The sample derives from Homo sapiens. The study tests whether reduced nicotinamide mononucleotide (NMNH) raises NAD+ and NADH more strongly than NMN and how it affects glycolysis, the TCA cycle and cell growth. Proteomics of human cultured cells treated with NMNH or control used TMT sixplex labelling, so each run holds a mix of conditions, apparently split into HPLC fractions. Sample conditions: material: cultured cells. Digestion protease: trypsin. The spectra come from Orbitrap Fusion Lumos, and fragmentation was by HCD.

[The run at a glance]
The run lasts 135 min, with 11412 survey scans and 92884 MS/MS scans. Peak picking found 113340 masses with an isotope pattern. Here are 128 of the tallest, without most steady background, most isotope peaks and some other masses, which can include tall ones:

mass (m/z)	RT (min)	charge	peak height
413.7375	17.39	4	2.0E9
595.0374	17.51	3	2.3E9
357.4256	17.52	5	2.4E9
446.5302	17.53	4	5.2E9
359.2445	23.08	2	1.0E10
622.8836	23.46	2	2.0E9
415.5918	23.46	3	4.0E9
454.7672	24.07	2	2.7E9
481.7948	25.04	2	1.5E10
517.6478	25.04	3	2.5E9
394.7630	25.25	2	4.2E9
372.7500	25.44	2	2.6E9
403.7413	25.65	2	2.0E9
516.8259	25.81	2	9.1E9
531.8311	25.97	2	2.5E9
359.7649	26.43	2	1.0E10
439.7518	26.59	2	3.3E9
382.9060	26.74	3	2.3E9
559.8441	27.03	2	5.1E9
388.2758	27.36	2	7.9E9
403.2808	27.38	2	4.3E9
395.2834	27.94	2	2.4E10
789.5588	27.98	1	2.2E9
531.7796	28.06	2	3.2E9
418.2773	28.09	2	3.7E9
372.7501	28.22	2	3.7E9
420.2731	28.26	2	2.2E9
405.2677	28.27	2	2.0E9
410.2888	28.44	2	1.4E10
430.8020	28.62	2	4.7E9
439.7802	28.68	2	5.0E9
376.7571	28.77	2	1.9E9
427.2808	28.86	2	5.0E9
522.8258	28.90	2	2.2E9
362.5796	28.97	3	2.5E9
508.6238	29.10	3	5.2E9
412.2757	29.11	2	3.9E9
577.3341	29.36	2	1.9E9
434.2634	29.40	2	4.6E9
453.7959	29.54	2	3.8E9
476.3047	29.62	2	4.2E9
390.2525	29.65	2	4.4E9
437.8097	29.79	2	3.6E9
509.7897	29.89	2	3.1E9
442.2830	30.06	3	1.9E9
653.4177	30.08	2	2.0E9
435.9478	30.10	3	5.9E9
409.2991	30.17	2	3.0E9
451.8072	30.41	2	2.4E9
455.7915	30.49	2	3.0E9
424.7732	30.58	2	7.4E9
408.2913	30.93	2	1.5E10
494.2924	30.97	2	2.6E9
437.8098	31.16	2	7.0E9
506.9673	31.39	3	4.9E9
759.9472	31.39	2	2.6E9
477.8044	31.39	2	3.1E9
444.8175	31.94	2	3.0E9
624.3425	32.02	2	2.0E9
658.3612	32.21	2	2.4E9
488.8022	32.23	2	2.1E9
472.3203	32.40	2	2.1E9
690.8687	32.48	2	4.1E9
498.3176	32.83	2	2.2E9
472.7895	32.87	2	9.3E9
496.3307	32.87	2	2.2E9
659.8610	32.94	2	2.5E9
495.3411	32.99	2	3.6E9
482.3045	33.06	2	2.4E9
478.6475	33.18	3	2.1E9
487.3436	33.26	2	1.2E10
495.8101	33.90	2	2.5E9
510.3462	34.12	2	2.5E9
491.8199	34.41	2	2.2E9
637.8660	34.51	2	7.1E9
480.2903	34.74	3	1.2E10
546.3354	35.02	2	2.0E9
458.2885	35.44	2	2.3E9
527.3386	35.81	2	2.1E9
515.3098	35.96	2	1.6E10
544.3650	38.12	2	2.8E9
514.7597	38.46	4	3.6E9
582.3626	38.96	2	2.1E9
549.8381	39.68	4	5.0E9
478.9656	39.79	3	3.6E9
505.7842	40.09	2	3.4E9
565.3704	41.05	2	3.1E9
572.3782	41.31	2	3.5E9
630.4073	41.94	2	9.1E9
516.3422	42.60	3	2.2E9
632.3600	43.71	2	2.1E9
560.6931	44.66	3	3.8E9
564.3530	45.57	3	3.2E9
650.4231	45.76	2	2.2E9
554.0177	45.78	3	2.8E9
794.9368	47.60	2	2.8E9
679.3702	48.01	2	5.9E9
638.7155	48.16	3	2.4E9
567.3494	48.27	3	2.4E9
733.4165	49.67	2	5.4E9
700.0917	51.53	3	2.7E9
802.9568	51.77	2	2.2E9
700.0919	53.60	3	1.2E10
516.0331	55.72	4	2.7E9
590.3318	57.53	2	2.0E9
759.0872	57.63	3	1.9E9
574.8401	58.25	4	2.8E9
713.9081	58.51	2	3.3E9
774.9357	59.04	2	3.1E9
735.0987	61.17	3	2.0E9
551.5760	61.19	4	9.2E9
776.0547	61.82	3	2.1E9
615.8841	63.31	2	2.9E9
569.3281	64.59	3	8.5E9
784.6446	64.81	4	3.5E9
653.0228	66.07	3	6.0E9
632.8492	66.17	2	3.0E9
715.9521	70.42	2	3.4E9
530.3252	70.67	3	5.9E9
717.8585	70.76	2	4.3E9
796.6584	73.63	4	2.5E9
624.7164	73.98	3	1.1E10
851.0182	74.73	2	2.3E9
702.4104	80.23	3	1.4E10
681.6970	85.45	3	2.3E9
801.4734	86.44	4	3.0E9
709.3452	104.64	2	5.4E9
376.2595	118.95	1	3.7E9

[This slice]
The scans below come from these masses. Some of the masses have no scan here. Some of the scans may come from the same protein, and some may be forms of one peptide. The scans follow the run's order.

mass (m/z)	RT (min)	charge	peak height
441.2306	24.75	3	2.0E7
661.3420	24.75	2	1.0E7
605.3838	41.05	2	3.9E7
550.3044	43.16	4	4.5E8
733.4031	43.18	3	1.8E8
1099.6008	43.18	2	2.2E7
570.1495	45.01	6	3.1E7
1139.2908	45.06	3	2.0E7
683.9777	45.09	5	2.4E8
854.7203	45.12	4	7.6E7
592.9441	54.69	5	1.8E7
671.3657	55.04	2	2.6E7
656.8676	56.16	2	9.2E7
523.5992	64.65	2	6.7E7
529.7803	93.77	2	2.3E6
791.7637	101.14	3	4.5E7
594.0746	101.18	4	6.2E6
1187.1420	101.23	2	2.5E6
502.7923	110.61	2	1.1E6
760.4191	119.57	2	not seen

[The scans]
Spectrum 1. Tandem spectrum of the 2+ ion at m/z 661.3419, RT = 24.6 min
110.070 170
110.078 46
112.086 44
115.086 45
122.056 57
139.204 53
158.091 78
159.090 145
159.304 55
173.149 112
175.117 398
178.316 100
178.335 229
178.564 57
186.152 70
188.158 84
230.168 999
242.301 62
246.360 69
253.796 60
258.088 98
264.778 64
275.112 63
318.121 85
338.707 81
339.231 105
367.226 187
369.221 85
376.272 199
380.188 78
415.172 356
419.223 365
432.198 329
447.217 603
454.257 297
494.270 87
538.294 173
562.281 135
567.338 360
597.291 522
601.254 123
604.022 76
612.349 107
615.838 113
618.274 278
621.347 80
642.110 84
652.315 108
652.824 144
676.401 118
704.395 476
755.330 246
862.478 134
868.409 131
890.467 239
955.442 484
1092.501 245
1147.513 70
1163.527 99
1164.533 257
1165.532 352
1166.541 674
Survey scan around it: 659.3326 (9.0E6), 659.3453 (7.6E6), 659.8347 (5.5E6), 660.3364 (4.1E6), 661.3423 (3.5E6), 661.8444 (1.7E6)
Proposed peptide: [TMT6plex]-HSIHWPC[Carbamidomethyl]R, 0.99
Explained peaks: y1 at 175.117, y3 at 432.198, y4 at 618.274, y5 at 755.330, y6 at 868.409, y7 at 955.442, b1 at 367.226, b2 at 454.257, b3 at 567.338, b4 at 704.395, b5 at 890.467, b6++ at 494.270, y1-NH3 at 158.091, y2-NH3 at 318.121, y3-NH3 at 415.172, y4-NH3 at 601.254, a1 at 339.231, a4 at 676.401, a5 at 862.478, precursor-NH3++ at 652.824, immonium H at 110.070, immonium R-NH3 at 112.086, immonium W at 159.090, cleaved tag at 230.168

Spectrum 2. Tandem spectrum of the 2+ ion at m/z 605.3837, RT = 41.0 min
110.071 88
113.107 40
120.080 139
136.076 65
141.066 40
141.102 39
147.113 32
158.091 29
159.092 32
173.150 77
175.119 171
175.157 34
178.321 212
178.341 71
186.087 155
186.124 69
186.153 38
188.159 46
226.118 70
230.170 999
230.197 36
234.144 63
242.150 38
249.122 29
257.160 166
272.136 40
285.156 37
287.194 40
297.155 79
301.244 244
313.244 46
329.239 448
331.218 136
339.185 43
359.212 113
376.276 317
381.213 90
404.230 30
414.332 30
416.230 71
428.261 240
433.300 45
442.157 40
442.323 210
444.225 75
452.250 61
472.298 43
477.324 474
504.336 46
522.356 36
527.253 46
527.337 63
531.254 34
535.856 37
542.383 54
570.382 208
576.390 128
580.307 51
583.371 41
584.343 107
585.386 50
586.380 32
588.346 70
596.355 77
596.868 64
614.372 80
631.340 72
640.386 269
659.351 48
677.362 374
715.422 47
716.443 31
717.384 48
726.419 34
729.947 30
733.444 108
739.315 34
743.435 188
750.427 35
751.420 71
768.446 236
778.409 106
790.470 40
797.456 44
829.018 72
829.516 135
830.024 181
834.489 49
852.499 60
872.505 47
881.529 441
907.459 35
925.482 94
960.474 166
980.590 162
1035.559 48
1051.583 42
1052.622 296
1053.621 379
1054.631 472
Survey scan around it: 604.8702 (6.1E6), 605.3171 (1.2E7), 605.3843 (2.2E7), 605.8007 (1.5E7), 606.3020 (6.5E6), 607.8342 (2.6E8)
Proposed peptide: [TMT6plex]-VLYTAGK[TMT6plex], 0.85
Explained peaks: y1 at 376.276, y2 at 433.300, y3 at 504.336, y5 at 768.446, y6 at 881.529, b1 at 329.239, b2 at 442.323, b6 at 834.489, y5-NH3 at 751.420, a1 at 301.244, a2 at 414.332, precursor-NH3++ at 596.868, immonium Y at 136.076, cleaved tag at 230.170

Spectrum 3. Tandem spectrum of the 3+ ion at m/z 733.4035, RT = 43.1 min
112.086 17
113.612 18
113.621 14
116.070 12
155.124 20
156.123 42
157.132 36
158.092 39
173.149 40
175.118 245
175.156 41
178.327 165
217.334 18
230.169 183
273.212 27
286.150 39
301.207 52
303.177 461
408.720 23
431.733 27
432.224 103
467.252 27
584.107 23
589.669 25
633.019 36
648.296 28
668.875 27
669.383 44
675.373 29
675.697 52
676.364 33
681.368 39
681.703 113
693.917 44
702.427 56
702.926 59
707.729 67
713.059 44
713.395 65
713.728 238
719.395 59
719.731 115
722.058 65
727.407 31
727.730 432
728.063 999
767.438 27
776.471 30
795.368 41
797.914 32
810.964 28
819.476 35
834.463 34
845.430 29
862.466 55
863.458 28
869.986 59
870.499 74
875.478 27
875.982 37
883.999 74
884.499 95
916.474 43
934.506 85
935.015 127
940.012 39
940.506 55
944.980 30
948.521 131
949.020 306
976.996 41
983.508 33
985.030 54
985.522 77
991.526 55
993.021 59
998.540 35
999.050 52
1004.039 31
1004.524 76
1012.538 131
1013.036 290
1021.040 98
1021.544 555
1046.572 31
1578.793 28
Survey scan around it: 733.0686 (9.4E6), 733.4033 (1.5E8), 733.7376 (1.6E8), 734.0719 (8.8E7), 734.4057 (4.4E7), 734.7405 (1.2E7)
Proposed peptide: [TMT6plex]-AFREEAIK[TMT6plex]FSEEQR, 0.99
Explained peaks: y1 at 175.118, y2 at 303.177, y3 at 432.224, y5 at 648.296, y6 at 795.368, y9++ at 668.875, y11++ at 797.914, y12++ at 875.982, b1 at 301.207, b5 at 862.466, b5++ at 431.733, b6++ at 467.252, b7 at 1046.572, b8++ at 702.427, b10++ at 819.476, b11++ at 883.999, b12++ at 948.521, b13++ at 1012.538, y1-NH3 at 158.092, y2-NH3 at 286.150, y13-H2O++ at 940.506, b5-NH3 at 845.430, b6-NH3 at 916.474, b8-NH3++ at 693.917, b9-NH3++ at 767.438, b10-NH3++ at 810.964, b11-NH3++ at 875.478, b12-NH3++ at 940.012, b13-NH3++ at 1004.039, a1 at 273.212, a5 at 834.463, precursor-H2O+++ at 727.407, precursor-NH3+++ at 727.730, immonium R-NH3 at 112.086, cleaved tag at 230.169, b8++ iso1 at 702.926, precursor-NH3+++ iso1 at 728.063, b11++ iso1 at 884.499, b13++ iso1 at 1013.036

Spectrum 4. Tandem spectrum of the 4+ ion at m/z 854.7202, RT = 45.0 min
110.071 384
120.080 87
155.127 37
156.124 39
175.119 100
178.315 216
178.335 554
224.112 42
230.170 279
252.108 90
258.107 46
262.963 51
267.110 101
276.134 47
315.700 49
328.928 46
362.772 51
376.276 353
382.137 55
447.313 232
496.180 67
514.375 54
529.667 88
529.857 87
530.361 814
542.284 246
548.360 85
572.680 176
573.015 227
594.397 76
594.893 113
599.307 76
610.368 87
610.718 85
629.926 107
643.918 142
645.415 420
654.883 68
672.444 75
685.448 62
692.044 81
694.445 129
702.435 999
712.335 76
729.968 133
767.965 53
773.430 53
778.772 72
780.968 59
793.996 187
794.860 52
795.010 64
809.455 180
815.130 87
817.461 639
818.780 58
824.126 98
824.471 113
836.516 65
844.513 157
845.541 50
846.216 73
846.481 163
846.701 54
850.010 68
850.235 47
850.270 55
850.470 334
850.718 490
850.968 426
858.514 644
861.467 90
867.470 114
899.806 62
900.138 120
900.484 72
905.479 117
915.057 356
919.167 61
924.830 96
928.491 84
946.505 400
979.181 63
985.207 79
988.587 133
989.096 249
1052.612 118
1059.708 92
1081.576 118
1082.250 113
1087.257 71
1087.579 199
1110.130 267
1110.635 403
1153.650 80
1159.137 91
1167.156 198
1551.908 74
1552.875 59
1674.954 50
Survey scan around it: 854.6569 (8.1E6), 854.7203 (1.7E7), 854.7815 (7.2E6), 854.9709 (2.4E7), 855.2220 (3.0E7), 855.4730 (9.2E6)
Proposed peptide: [TMT6plex]-K[TMT6plex]K[TMT6plex]DQVTAQEIFQDNHEDGPTAK[TMT6plex], 0.99
Explained peaks: y1 at 376.276, y2 at 447.313, y3 at 548.360, y4 at 645.415, y5 at 702.435, y6 at 817.461, y7 at 946.505, y8++ at 542.284, y9++ at 599.307, b3 at 1059.708, b3++ at 530.361, b4++ at 594.397, b5++ at 643.918, b6++ at 694.445, b7++ at 729.968, b8++ at 793.996, b8+++ at 529.667, b9++ at 858.514, b9+++ at 572.680, b10++ at 915.057, b10+++ at 610.368, b11++ at 988.587, b12++ at 1052.612, b13++ at 1110.130, b14++ at 1167.156, b15+++ at 824.126, b17+++ at 905.479, y7-H2O at 928.491, y11-NH3++ at 712.335, b6-H2O++ at 685.448, b9-NH3++ at 850.010, precursor-NH3++++ at 850.470, internal NH-CO at 224.112, internal NH at 252.108, internal QE at 258.107, internal HE at 267.110, internal FQ at 276.134, internal HED at 382.137, internal DNHE at 496.180, immonium H at 110.071, immonium F at 120.080, cleaved tag at 230.170, b9+++ iso1 at 573.015, precursor-NH3++++ iso1 at 850.718, precursor-NH3++++ iso2 at 850.968, b11++ iso1 at 989.096, b13++ iso1 at 1110.635

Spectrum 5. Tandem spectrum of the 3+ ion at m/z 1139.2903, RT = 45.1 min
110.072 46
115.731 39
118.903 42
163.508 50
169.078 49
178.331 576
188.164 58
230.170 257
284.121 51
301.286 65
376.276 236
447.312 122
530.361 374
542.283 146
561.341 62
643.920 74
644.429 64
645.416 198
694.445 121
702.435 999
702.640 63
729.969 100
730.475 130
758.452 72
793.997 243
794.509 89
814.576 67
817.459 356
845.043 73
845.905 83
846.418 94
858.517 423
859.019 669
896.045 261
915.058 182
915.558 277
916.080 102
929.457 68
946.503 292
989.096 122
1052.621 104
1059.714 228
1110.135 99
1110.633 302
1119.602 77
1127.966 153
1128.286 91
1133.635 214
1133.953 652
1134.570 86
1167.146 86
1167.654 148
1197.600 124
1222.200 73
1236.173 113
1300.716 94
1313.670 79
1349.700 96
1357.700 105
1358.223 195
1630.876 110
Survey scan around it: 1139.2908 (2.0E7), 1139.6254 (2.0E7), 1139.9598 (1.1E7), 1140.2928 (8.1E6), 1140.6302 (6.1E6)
Same neutral mass as scan 4, at another charge and at about the same time. Shared peaks include scan 4's b14++, y1, y2, y4, y5, y6, y7 and y8++.
Proposed peptide: [TMT6plex]-K[TMT6plex]K[TMT6plex]DQVTAQEIFQDNHEDGPTAK[TMT6plex], 0.99
Explained peaks: y1 at 376.276, y2 at 447.312, y4 at 645.416, y5 at 702.435, y6 at 817.459, y7 at 946.503, y8++ at 542.283, y9 at 1197.600, b3 at 1059.714, b3++ at 530.361, b5++ at 643.920, b6++ at 694.445, b7++ at 729.969, b8++ at 793.997, b9++ at 858.517, b10++ at 915.058, b12++ at 1052.621, b13++ at 1110.135, b14++ at 1167.146, b17++ at 1357.700, immonium H at 110.072, cleaved tag at 230.170, b7++ iso1 at 730.475, b9++ iso1 at 859.019, b10++ iso1 at 915.558, b14++ iso1 at 1167.654

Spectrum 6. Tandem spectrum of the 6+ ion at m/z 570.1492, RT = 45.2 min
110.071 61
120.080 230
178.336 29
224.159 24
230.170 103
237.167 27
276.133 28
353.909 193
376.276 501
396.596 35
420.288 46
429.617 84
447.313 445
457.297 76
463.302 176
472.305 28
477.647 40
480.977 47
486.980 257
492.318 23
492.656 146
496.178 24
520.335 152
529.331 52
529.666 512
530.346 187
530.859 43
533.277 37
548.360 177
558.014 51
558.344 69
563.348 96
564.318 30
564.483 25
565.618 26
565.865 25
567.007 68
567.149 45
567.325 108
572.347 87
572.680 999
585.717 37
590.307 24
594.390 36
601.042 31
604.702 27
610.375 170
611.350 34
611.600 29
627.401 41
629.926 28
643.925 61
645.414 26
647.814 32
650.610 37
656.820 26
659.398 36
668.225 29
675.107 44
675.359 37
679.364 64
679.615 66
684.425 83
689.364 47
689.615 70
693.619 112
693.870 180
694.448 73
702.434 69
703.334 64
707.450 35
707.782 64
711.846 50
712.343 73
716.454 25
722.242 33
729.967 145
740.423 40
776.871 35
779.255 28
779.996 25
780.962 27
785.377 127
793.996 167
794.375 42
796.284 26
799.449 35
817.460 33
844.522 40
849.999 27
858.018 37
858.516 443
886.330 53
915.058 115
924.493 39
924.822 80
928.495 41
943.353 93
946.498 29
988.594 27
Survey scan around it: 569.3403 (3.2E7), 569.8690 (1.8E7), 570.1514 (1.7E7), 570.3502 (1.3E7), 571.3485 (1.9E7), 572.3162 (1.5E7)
The same neutral mass as scan 4, in a different charge state and at about the same time. The peaks in common include that scan's b11++, y1, y2, y3, y4, y5, y6 and y7.
Proposed peptide: [TMT6plex]-K[TMT6plex]K[TMT6plex]DQVTAQEIFQDNHEDGPTAK[TMT6plex], 0.99
Explained peaks: y1 at 376.276, y2 at 447.313, y2++ at 224.159, y3 at 548.360, y4 at 645.414, y5 at 702.434, y6 at 817.460, y7 at 946.498, y10++ at 656.820, b3+++ at 353.909, b4++ at 594.390, b4+++ at 396.596, b5++ at 643.925, b5+++ at 429.617, b6++ at 694.448, b6+++ at 463.302, b7++ at 729.967, b7+++ at 486.980, b8++ at 793.996, b8+++ at 529.666, b9++ at 858.516, b9+++ at 572.680, b10++ at 915.058, b10+++ at 610.375, b11++ at 988.594, b11+++ at 659.398, b13+++ at 740.423, b18+++ at 924.493, y3-H2O at 530.346, y4-H2O at 627.401, y5-H2O at 684.425, y6-H2O at 799.449, y7-H2O at 928.495, y8-H2O++ at 533.277, y9-H2O++ at 590.307, y10-H2O++ at 647.814, y11-H2O++ at 711.846, y11-NH3++ at 712.343, y12-H2O++ at 785.377, b9-NH3++ at 849.999, precursor-H2O^6 at 567.149, internal FQ at 276.133, internal DNHE at 496.178, immonium H at 110.071, immonium F at 120.080, cleaved tag at 230.170, b18+++ iso1 at 924.822

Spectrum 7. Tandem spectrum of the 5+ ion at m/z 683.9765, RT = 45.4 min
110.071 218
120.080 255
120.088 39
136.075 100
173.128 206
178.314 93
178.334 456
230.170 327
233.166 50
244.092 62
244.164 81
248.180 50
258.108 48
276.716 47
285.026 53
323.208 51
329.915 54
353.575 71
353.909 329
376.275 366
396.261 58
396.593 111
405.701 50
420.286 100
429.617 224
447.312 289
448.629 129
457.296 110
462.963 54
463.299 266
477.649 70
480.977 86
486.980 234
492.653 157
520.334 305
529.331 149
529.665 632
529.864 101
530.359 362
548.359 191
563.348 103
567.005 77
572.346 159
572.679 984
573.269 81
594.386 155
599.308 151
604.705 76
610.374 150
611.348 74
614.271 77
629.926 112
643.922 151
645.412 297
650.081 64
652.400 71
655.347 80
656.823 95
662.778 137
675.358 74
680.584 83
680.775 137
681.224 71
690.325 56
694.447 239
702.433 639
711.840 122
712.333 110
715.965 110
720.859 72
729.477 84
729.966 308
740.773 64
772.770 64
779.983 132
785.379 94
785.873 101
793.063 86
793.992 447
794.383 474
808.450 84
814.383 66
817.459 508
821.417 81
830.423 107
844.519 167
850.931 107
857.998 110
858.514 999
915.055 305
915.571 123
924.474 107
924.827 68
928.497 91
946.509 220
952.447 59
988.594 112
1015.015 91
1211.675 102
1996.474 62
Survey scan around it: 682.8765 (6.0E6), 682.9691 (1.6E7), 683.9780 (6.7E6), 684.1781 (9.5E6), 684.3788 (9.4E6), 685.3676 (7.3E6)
Same neutral mass as scan 5, at another charge and at about the same time. Recurring here: scan 5's b9++, b10++, y1, y2, y4, y5, y6 and y7.
Proposed peptide: [TMT6plex]-K[TMT6plex]K[TMT6plex]DQVTAQEIFQDNHEDGPTAK[TMT6plex], 0.99
Explained peaks: y1 at 376.275, y2 at 447.312, y3 at 548.359, y4 at 645.412, y4++ at 323.208, y5 at 702.433, y6 at 817.459, y7 at 946.509, y9++ at 599.308, y10++ at 656.823, y12++ at 794.383, y13++ at 850.931, b3++ at 530.359, b3+++ at 353.909, b4++ at 594.386, b4+++ at 396.593, b5++ at 643.922, b5+++ at 429.617, b6++ at 694.447, b6+++ at 463.299, b7++ at 729.966, b7+++ at 486.980, b8++ at 793.992, b8+++ at 529.665, b9++ at 858.514, b9+++ at 572.679, b10++ at 915.055, b10+++ at 610.374, b11++ at 988.594, y7-H2O at 928.497, y11-H2O++ at 711.840, y11-NH3++ at 712.333, y12-H2O++ at 785.379, y12-NH3++ at 785.873, internal DQ at 244.092, internal QE at 258.108, immonium H at 110.071, immonium F at 120.080, cleaved tag at 230.170

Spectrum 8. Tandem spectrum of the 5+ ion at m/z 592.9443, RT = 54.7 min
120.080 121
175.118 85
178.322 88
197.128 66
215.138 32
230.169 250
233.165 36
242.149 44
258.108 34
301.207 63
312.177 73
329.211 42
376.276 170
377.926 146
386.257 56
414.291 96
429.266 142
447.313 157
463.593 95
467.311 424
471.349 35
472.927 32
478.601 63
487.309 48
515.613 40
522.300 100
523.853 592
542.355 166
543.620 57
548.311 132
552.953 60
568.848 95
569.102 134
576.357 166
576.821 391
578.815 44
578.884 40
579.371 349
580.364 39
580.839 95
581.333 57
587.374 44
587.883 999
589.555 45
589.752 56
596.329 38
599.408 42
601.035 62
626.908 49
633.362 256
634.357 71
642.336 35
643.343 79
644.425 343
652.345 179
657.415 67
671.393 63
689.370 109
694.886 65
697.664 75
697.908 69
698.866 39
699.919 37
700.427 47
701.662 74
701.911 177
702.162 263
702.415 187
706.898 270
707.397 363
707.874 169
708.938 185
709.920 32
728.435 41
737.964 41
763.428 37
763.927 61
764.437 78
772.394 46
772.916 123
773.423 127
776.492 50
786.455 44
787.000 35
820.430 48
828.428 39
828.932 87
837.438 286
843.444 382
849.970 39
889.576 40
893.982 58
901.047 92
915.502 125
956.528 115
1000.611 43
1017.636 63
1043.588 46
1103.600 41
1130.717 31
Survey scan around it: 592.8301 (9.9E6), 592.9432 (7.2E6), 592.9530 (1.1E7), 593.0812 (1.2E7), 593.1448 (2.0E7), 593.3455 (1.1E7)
Proposed peptide: unidentified

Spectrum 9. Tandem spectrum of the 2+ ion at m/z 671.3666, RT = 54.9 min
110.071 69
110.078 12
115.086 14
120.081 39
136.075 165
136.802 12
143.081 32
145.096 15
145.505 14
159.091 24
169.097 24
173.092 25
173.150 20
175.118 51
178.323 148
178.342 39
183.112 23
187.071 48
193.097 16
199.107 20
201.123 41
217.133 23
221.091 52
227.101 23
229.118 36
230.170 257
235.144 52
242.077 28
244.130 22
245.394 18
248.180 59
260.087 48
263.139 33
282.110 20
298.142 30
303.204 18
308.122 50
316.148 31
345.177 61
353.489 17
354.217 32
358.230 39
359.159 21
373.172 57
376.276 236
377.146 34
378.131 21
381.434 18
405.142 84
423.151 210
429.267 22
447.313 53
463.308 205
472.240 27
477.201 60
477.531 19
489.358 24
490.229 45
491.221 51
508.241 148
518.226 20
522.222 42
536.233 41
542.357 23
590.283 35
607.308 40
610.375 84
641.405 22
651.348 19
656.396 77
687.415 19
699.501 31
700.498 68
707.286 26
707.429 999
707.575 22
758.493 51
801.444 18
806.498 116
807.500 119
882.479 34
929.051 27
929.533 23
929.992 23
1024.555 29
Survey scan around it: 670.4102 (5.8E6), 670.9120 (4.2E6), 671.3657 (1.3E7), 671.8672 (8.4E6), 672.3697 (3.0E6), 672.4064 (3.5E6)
Proposed peptide: YGSDIVPFSK[TMT6plex], 0.99
Explained peaks: y1 at 376.276, y2 at 463.308, y3 at 610.375, y4 at 707.429, y5 at 806.498, b2 at 221.091, b3 at 308.122, b4 at 423.151, b5 at 536.233, b4-H2O at 405.142, b5-H2O at 518.226, a2 at 193.097, a5 at 508.241, internal DI-CO at 201.123, internal DI at 229.118, internal GSD-H2O at 242.077, internal GSD at 260.087, internal SDI-H2O at 298.142, internal SDI at 316.148, internal GSDI at 373.172, immonium F at 120.081, immonium Y at 136.075, cleaved tag at 230.170, y5 iso1 at 807.500

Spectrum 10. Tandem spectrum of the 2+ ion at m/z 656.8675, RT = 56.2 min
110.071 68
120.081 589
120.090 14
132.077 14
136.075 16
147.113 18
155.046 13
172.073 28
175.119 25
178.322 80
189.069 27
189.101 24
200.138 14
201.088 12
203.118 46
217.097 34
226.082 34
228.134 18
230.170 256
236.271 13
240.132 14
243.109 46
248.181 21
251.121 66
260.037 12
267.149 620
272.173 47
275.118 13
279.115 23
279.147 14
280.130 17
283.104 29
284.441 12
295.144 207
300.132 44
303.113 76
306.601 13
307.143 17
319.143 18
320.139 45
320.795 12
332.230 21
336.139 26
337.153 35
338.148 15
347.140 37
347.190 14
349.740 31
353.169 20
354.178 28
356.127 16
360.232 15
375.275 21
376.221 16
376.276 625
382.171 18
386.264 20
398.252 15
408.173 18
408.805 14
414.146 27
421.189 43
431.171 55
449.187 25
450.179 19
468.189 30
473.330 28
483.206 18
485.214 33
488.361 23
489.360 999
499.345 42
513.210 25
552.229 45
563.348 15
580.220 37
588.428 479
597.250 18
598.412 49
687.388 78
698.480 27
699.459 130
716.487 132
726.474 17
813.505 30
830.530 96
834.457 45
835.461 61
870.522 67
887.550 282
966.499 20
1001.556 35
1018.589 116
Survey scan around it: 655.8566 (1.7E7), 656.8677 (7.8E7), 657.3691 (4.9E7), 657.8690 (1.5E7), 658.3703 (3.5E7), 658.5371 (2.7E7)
Proposed peptide: FFMGNQVLK[TMT6plex], 0.99
Explained peaks: y1 at 376.276, y2 at 489.360, y3 at 588.428, y4 at 716.487, y5 at 830.530, y6 at 887.550, y7 at 1018.589, b2 at 295.144, b4 at 483.206, b5 at 597.250, y4-H2O at 698.480, y4-NH3 at 699.459, y5-NH3 at 813.505, y6-NH3 at 870.522, b3-H2O at 408.173, b5-NH3 at 580.220, a2 at 267.149, internal GN at 172.073, internal MG at 189.069, internal QV-CO at 200.138, internal QV at 228.134, internal NQ at 243.109, internal FM-CO at 251.121, internal FM at 279.115, internal GNQ at 300.132, internal MGN at 303.113, internal FMG at 336.139, internal MGNQ at 431.171, internal FMGN at 450.179, immonium F at 120.081, cleaved tag at 230.170

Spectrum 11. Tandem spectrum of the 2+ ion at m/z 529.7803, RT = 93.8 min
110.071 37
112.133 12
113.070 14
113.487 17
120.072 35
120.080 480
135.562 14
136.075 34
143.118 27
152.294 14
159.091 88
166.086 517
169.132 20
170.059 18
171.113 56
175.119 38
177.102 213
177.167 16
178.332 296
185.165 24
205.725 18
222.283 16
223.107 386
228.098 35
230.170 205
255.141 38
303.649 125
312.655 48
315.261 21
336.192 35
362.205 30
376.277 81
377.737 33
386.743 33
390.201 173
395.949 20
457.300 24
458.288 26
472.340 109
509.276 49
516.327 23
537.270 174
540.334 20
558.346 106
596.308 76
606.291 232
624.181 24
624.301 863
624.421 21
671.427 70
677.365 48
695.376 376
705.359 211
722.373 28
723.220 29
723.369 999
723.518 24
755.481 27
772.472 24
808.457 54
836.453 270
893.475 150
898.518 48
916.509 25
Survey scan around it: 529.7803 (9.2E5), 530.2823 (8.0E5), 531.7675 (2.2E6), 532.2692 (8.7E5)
Proposed peptide: [TMT6plex]-C[Carbamidomethyl]FSVLGF, 0.99
Explained peaks: y1 at 166.086, y2 at 223.107, y3 at 336.192, b1 at 390.201, b2 at 537.270, b3 at 624.301, b4 at 723.369, b5 at 836.453, b6 at 893.475, b3-H2O at 606.291, b4-H2O at 705.359, a1 at 362.205, a2 at 509.276, a3 at 596.308, a4 at 695.376, a5 at 808.457, internal LG-CO at 143.118, internal LG at 171.113, immonium F at 120.080, cleaved tag at 230.170

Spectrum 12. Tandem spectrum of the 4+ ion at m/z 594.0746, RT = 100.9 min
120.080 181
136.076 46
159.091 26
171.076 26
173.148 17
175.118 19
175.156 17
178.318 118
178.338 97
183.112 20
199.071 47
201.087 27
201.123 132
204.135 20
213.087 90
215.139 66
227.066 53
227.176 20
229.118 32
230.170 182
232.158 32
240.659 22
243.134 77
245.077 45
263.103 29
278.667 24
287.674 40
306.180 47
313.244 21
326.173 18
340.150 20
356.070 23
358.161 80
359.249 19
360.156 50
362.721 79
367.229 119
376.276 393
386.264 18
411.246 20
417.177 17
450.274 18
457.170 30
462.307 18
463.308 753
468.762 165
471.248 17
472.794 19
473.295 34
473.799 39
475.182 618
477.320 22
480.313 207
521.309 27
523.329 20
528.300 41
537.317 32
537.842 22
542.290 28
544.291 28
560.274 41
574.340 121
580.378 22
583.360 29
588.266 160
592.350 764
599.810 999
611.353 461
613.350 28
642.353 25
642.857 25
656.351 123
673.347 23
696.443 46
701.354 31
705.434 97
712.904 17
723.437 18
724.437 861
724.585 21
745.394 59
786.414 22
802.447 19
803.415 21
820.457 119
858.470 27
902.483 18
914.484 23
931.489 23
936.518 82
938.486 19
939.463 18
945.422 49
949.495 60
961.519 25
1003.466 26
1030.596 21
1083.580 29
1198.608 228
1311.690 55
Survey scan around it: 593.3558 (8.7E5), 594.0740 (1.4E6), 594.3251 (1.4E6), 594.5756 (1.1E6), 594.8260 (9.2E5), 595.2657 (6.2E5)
Proposed peptide: [TMT6plex]-HLMLPDFDLLEDIESK[TMT6plex], 0.99
Explained peaks: y1 at 376.276, y2 at 463.308, y2++ at 232.158, y3 at 592.350, y4 at 705.434, y5 at 820.457, y6 at 949.495, b1 at 367.229, b2 at 480.313, b2++ at 240.659, b3 at 611.353, b3++ at 306.180, b4 at 724.437, b4++ at 362.721, b5++ at 411.246, b6 at 936.518, b6++ at 468.762, b7 at 1083.580, b7++ at 542.290, b8 at 1198.608, b8++ at 599.810, b9 at 1311.690, b9++ at 656.351, y1-NH3 at 359.249, y3-H2O at 574.340, y3-H2O++ at 287.674, y5-H2O at 802.447, y6-H2O at 931.489, y14-H2O++ at 938.486, b2-H2O at 462.307, a3 at 583.360, a4 at 696.443, internal DL-CO at 201.123, internal PD at 213.087, internal LE-CO at 215.139, internal ED-H2O at 227.066, internal LL at 227.176, internal DL at 229.118, internal LE at 243.134, internal ED at 245.077, internal DF at 263.103, internal LPD at 326.173, internal LED-H2O at 340.150, internal LED at 358.161, internal PDF at 360.156, internal DLLE at 471.248, internal PDFD at 475.182, internal PDFDL at 588.266, internal PDFDLL at 701.354, immonium F at 120.080, cleaved tag at 230.170

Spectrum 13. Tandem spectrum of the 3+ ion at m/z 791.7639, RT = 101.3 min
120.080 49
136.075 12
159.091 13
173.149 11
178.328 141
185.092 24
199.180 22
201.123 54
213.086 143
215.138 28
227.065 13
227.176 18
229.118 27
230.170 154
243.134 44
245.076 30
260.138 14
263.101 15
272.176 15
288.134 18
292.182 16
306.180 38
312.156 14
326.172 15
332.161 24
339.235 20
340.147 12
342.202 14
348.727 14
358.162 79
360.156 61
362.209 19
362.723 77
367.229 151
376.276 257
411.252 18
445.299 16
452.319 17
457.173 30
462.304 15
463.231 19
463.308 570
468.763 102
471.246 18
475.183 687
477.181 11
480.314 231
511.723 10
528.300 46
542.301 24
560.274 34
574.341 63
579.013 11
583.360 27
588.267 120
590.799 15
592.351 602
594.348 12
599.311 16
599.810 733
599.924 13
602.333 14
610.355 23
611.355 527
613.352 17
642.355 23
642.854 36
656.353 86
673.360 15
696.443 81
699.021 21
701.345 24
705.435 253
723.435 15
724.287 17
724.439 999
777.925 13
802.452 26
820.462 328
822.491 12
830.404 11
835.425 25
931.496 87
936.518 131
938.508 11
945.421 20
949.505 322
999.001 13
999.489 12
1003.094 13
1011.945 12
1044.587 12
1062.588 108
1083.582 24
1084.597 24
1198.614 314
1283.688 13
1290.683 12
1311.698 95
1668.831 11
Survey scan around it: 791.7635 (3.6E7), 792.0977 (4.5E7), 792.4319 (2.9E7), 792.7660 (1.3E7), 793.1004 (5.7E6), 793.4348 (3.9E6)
Same neutral mass as scan 12, in a different charge state and at about the same time. Recurring here: scan 12's b9, b9++, y1, y2, y3, y4, y5 and y6.
Proposed peptide: [TMT6plex]-HLMLPDFDLLEDIESK[TMT6plex], 0.99
Explained peaks: y1 at 376.276, y2 at 463.308, y3 at 592.351, y4 at 705.435, y5 at 820.462, y6 at 949.505, y7 at 1062.588, b1 at 367.229, b2 at 480.314, b3 at 611.355, b3++ at 306.180, b4 at 724.439, b4++ at 362.723, b5++ at 411.252, b6 at 936.518, b6++ at 468.763, b7 at 1083.582, b7++ at 542.301, b8 at 1198.614, b8++ at 599.810, b9 at 1311.698, b9++ at 656.353, y2-H2O at 445.299, y3-H2O at 574.341, y5-H2O at 802.452, y6-H2O at 931.496, y7-H2O at 1044.587, b2-H2O at 462.304, b8-H2O++ at 590.799, a1 at 339.235, a2 at 452.319, a3 at 583.360, a4 at 696.443, internal PD-CO at 185.092, internal LL-CO at 199.180, internal DL-CO at 201.123, internal PD at 213.086, internal LE-CO at 215.138, internal ED-H2O at 227.065, internal LL at 227.176, internal DL at 229.118, internal LE at 243.134, internal ED at 245.076, internal DF at 263.101, internal LPD at 326.172, internal DLL at 342.202, internal LED at 358.162, internal PDF at 360.156, internal DLLE at 471.246, internal PDFD at 475.183, internal PDFDL at 588.267, immonium F at 120.080, cleaved tag at 230.170

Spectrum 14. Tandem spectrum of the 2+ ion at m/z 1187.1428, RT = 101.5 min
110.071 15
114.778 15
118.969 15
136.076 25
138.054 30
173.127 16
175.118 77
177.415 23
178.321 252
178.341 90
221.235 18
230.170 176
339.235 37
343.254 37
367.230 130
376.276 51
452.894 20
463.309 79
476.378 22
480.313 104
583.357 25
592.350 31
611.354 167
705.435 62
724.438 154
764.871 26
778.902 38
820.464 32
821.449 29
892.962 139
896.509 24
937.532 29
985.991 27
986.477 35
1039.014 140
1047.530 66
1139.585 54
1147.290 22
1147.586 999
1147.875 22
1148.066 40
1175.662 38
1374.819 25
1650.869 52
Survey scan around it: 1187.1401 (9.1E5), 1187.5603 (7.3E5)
The same neutral mass as scan 13, in a different charge state and at about the same time. Recurring here: scan 13's b2, b3, b4, y1, y2, y3, y4 and y5.
Proposed peptide: [TMT6plex]-HLMLPDFDLLEDIESK[TMT6plex], 0.99
Explained peaks: y1 at 376.276, y2 at 463.309, y3 at 592.350, y4 at 705.435, y5 at 820.464, b1 at 367.230, b2 at 480.313, b3 at 611.354, b4 at 724.438, a1 at 339.235, a3 at 583.357, immonium H at 110.071, cleaved tag at 230.170

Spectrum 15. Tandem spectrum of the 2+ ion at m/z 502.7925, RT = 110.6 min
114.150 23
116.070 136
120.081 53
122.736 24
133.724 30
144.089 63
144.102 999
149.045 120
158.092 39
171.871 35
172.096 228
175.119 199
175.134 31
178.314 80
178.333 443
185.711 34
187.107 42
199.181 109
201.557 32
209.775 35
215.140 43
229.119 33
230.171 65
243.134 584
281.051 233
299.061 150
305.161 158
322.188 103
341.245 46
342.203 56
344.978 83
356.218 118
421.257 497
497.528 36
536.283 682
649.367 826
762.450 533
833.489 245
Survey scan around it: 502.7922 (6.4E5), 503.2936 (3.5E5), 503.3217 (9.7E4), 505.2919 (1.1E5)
Proposed peptide: no peptide assigned

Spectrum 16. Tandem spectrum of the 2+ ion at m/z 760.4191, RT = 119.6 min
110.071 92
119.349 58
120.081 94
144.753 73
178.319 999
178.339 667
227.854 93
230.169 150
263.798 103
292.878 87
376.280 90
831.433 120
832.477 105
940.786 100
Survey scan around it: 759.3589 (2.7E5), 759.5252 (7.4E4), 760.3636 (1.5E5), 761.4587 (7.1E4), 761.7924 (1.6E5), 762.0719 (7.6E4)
Proposed peptide: unidentified

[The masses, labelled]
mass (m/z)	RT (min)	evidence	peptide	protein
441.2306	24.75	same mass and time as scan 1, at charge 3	[TMT6plex]-HSIHWPC[Carbamidomethyl]R	XRCC5
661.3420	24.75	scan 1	[TMT6plex]-HSIHWPC[Carbamidomethyl]R	XRCC5
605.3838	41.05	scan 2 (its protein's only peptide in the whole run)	[TMT6plex]-VLYTAGK[TMT6plex]	IFT80 (rests on one peptide)
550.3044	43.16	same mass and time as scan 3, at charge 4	[TMT6plex]-AFREEAIK[TMT6plex]FSEEQR	XRCC5
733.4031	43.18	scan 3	[TMT6plex]-AFREEAIK[TMT6plex]FSEEQR	XRCC5
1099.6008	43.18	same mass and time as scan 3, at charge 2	[TMT6plex]-AFREEAIK[TMT6plex]FSEEQR	XRCC5
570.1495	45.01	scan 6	[TMT6plex]-K[TMT6plex]K[TMT6plex]DQVTAQEIFQDNHEDGPTAK[TMT6plex]	XRCC5
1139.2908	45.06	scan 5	[TMT6plex]-K[TMT6plex]K[TMT6plex]DQVTAQEIFQDNHEDGPTAK[TMT6plex]	XRCC5
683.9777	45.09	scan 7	[TMT6plex]-K[TMT6plex]K[TMT6plex]DQVTAQEIFQDNHEDGPTAK[TMT6plex]	XRCC5
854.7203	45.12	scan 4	[TMT6plex]-K[TMT6plex]K[TMT6plex]DQVTAQEIFQDNHEDGPTAK[TMT6plex]	XRCC5
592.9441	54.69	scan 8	no label	-
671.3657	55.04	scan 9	YGSDIVPFSK[TMT6plex]	XRCC5
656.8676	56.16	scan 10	FFMGNQVLK[TMT6plex]	XRCC5
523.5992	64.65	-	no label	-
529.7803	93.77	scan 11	[TMT6plex]-C[Carbamidomethyl]FSVLGF	XRCC5
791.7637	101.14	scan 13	[TMT6plex]-HLMLPDFDLLEDIESK[TMT6plex]	XRCC5
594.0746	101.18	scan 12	[TMT6plex]-HLMLPDFDLLEDIESK[TMT6plex]	XRCC5
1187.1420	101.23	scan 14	[TMT6plex]-HLMLPDFDLLEDIESK[TMT6plex]	XRCC5
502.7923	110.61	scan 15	no label	-
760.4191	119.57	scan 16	no label	-

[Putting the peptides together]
- Scans 1, 3, 4, 5, 6, 7, 9, 10, 11, 12, 13 and 14: 7 peptides of X-ray repair cross-complementing protein 5 (XRCC5, P13010). These scans cover residues 82-97, 243-250, 316-325, 339-345, 355-363, 544-565 and 641-654 of its 732 residues.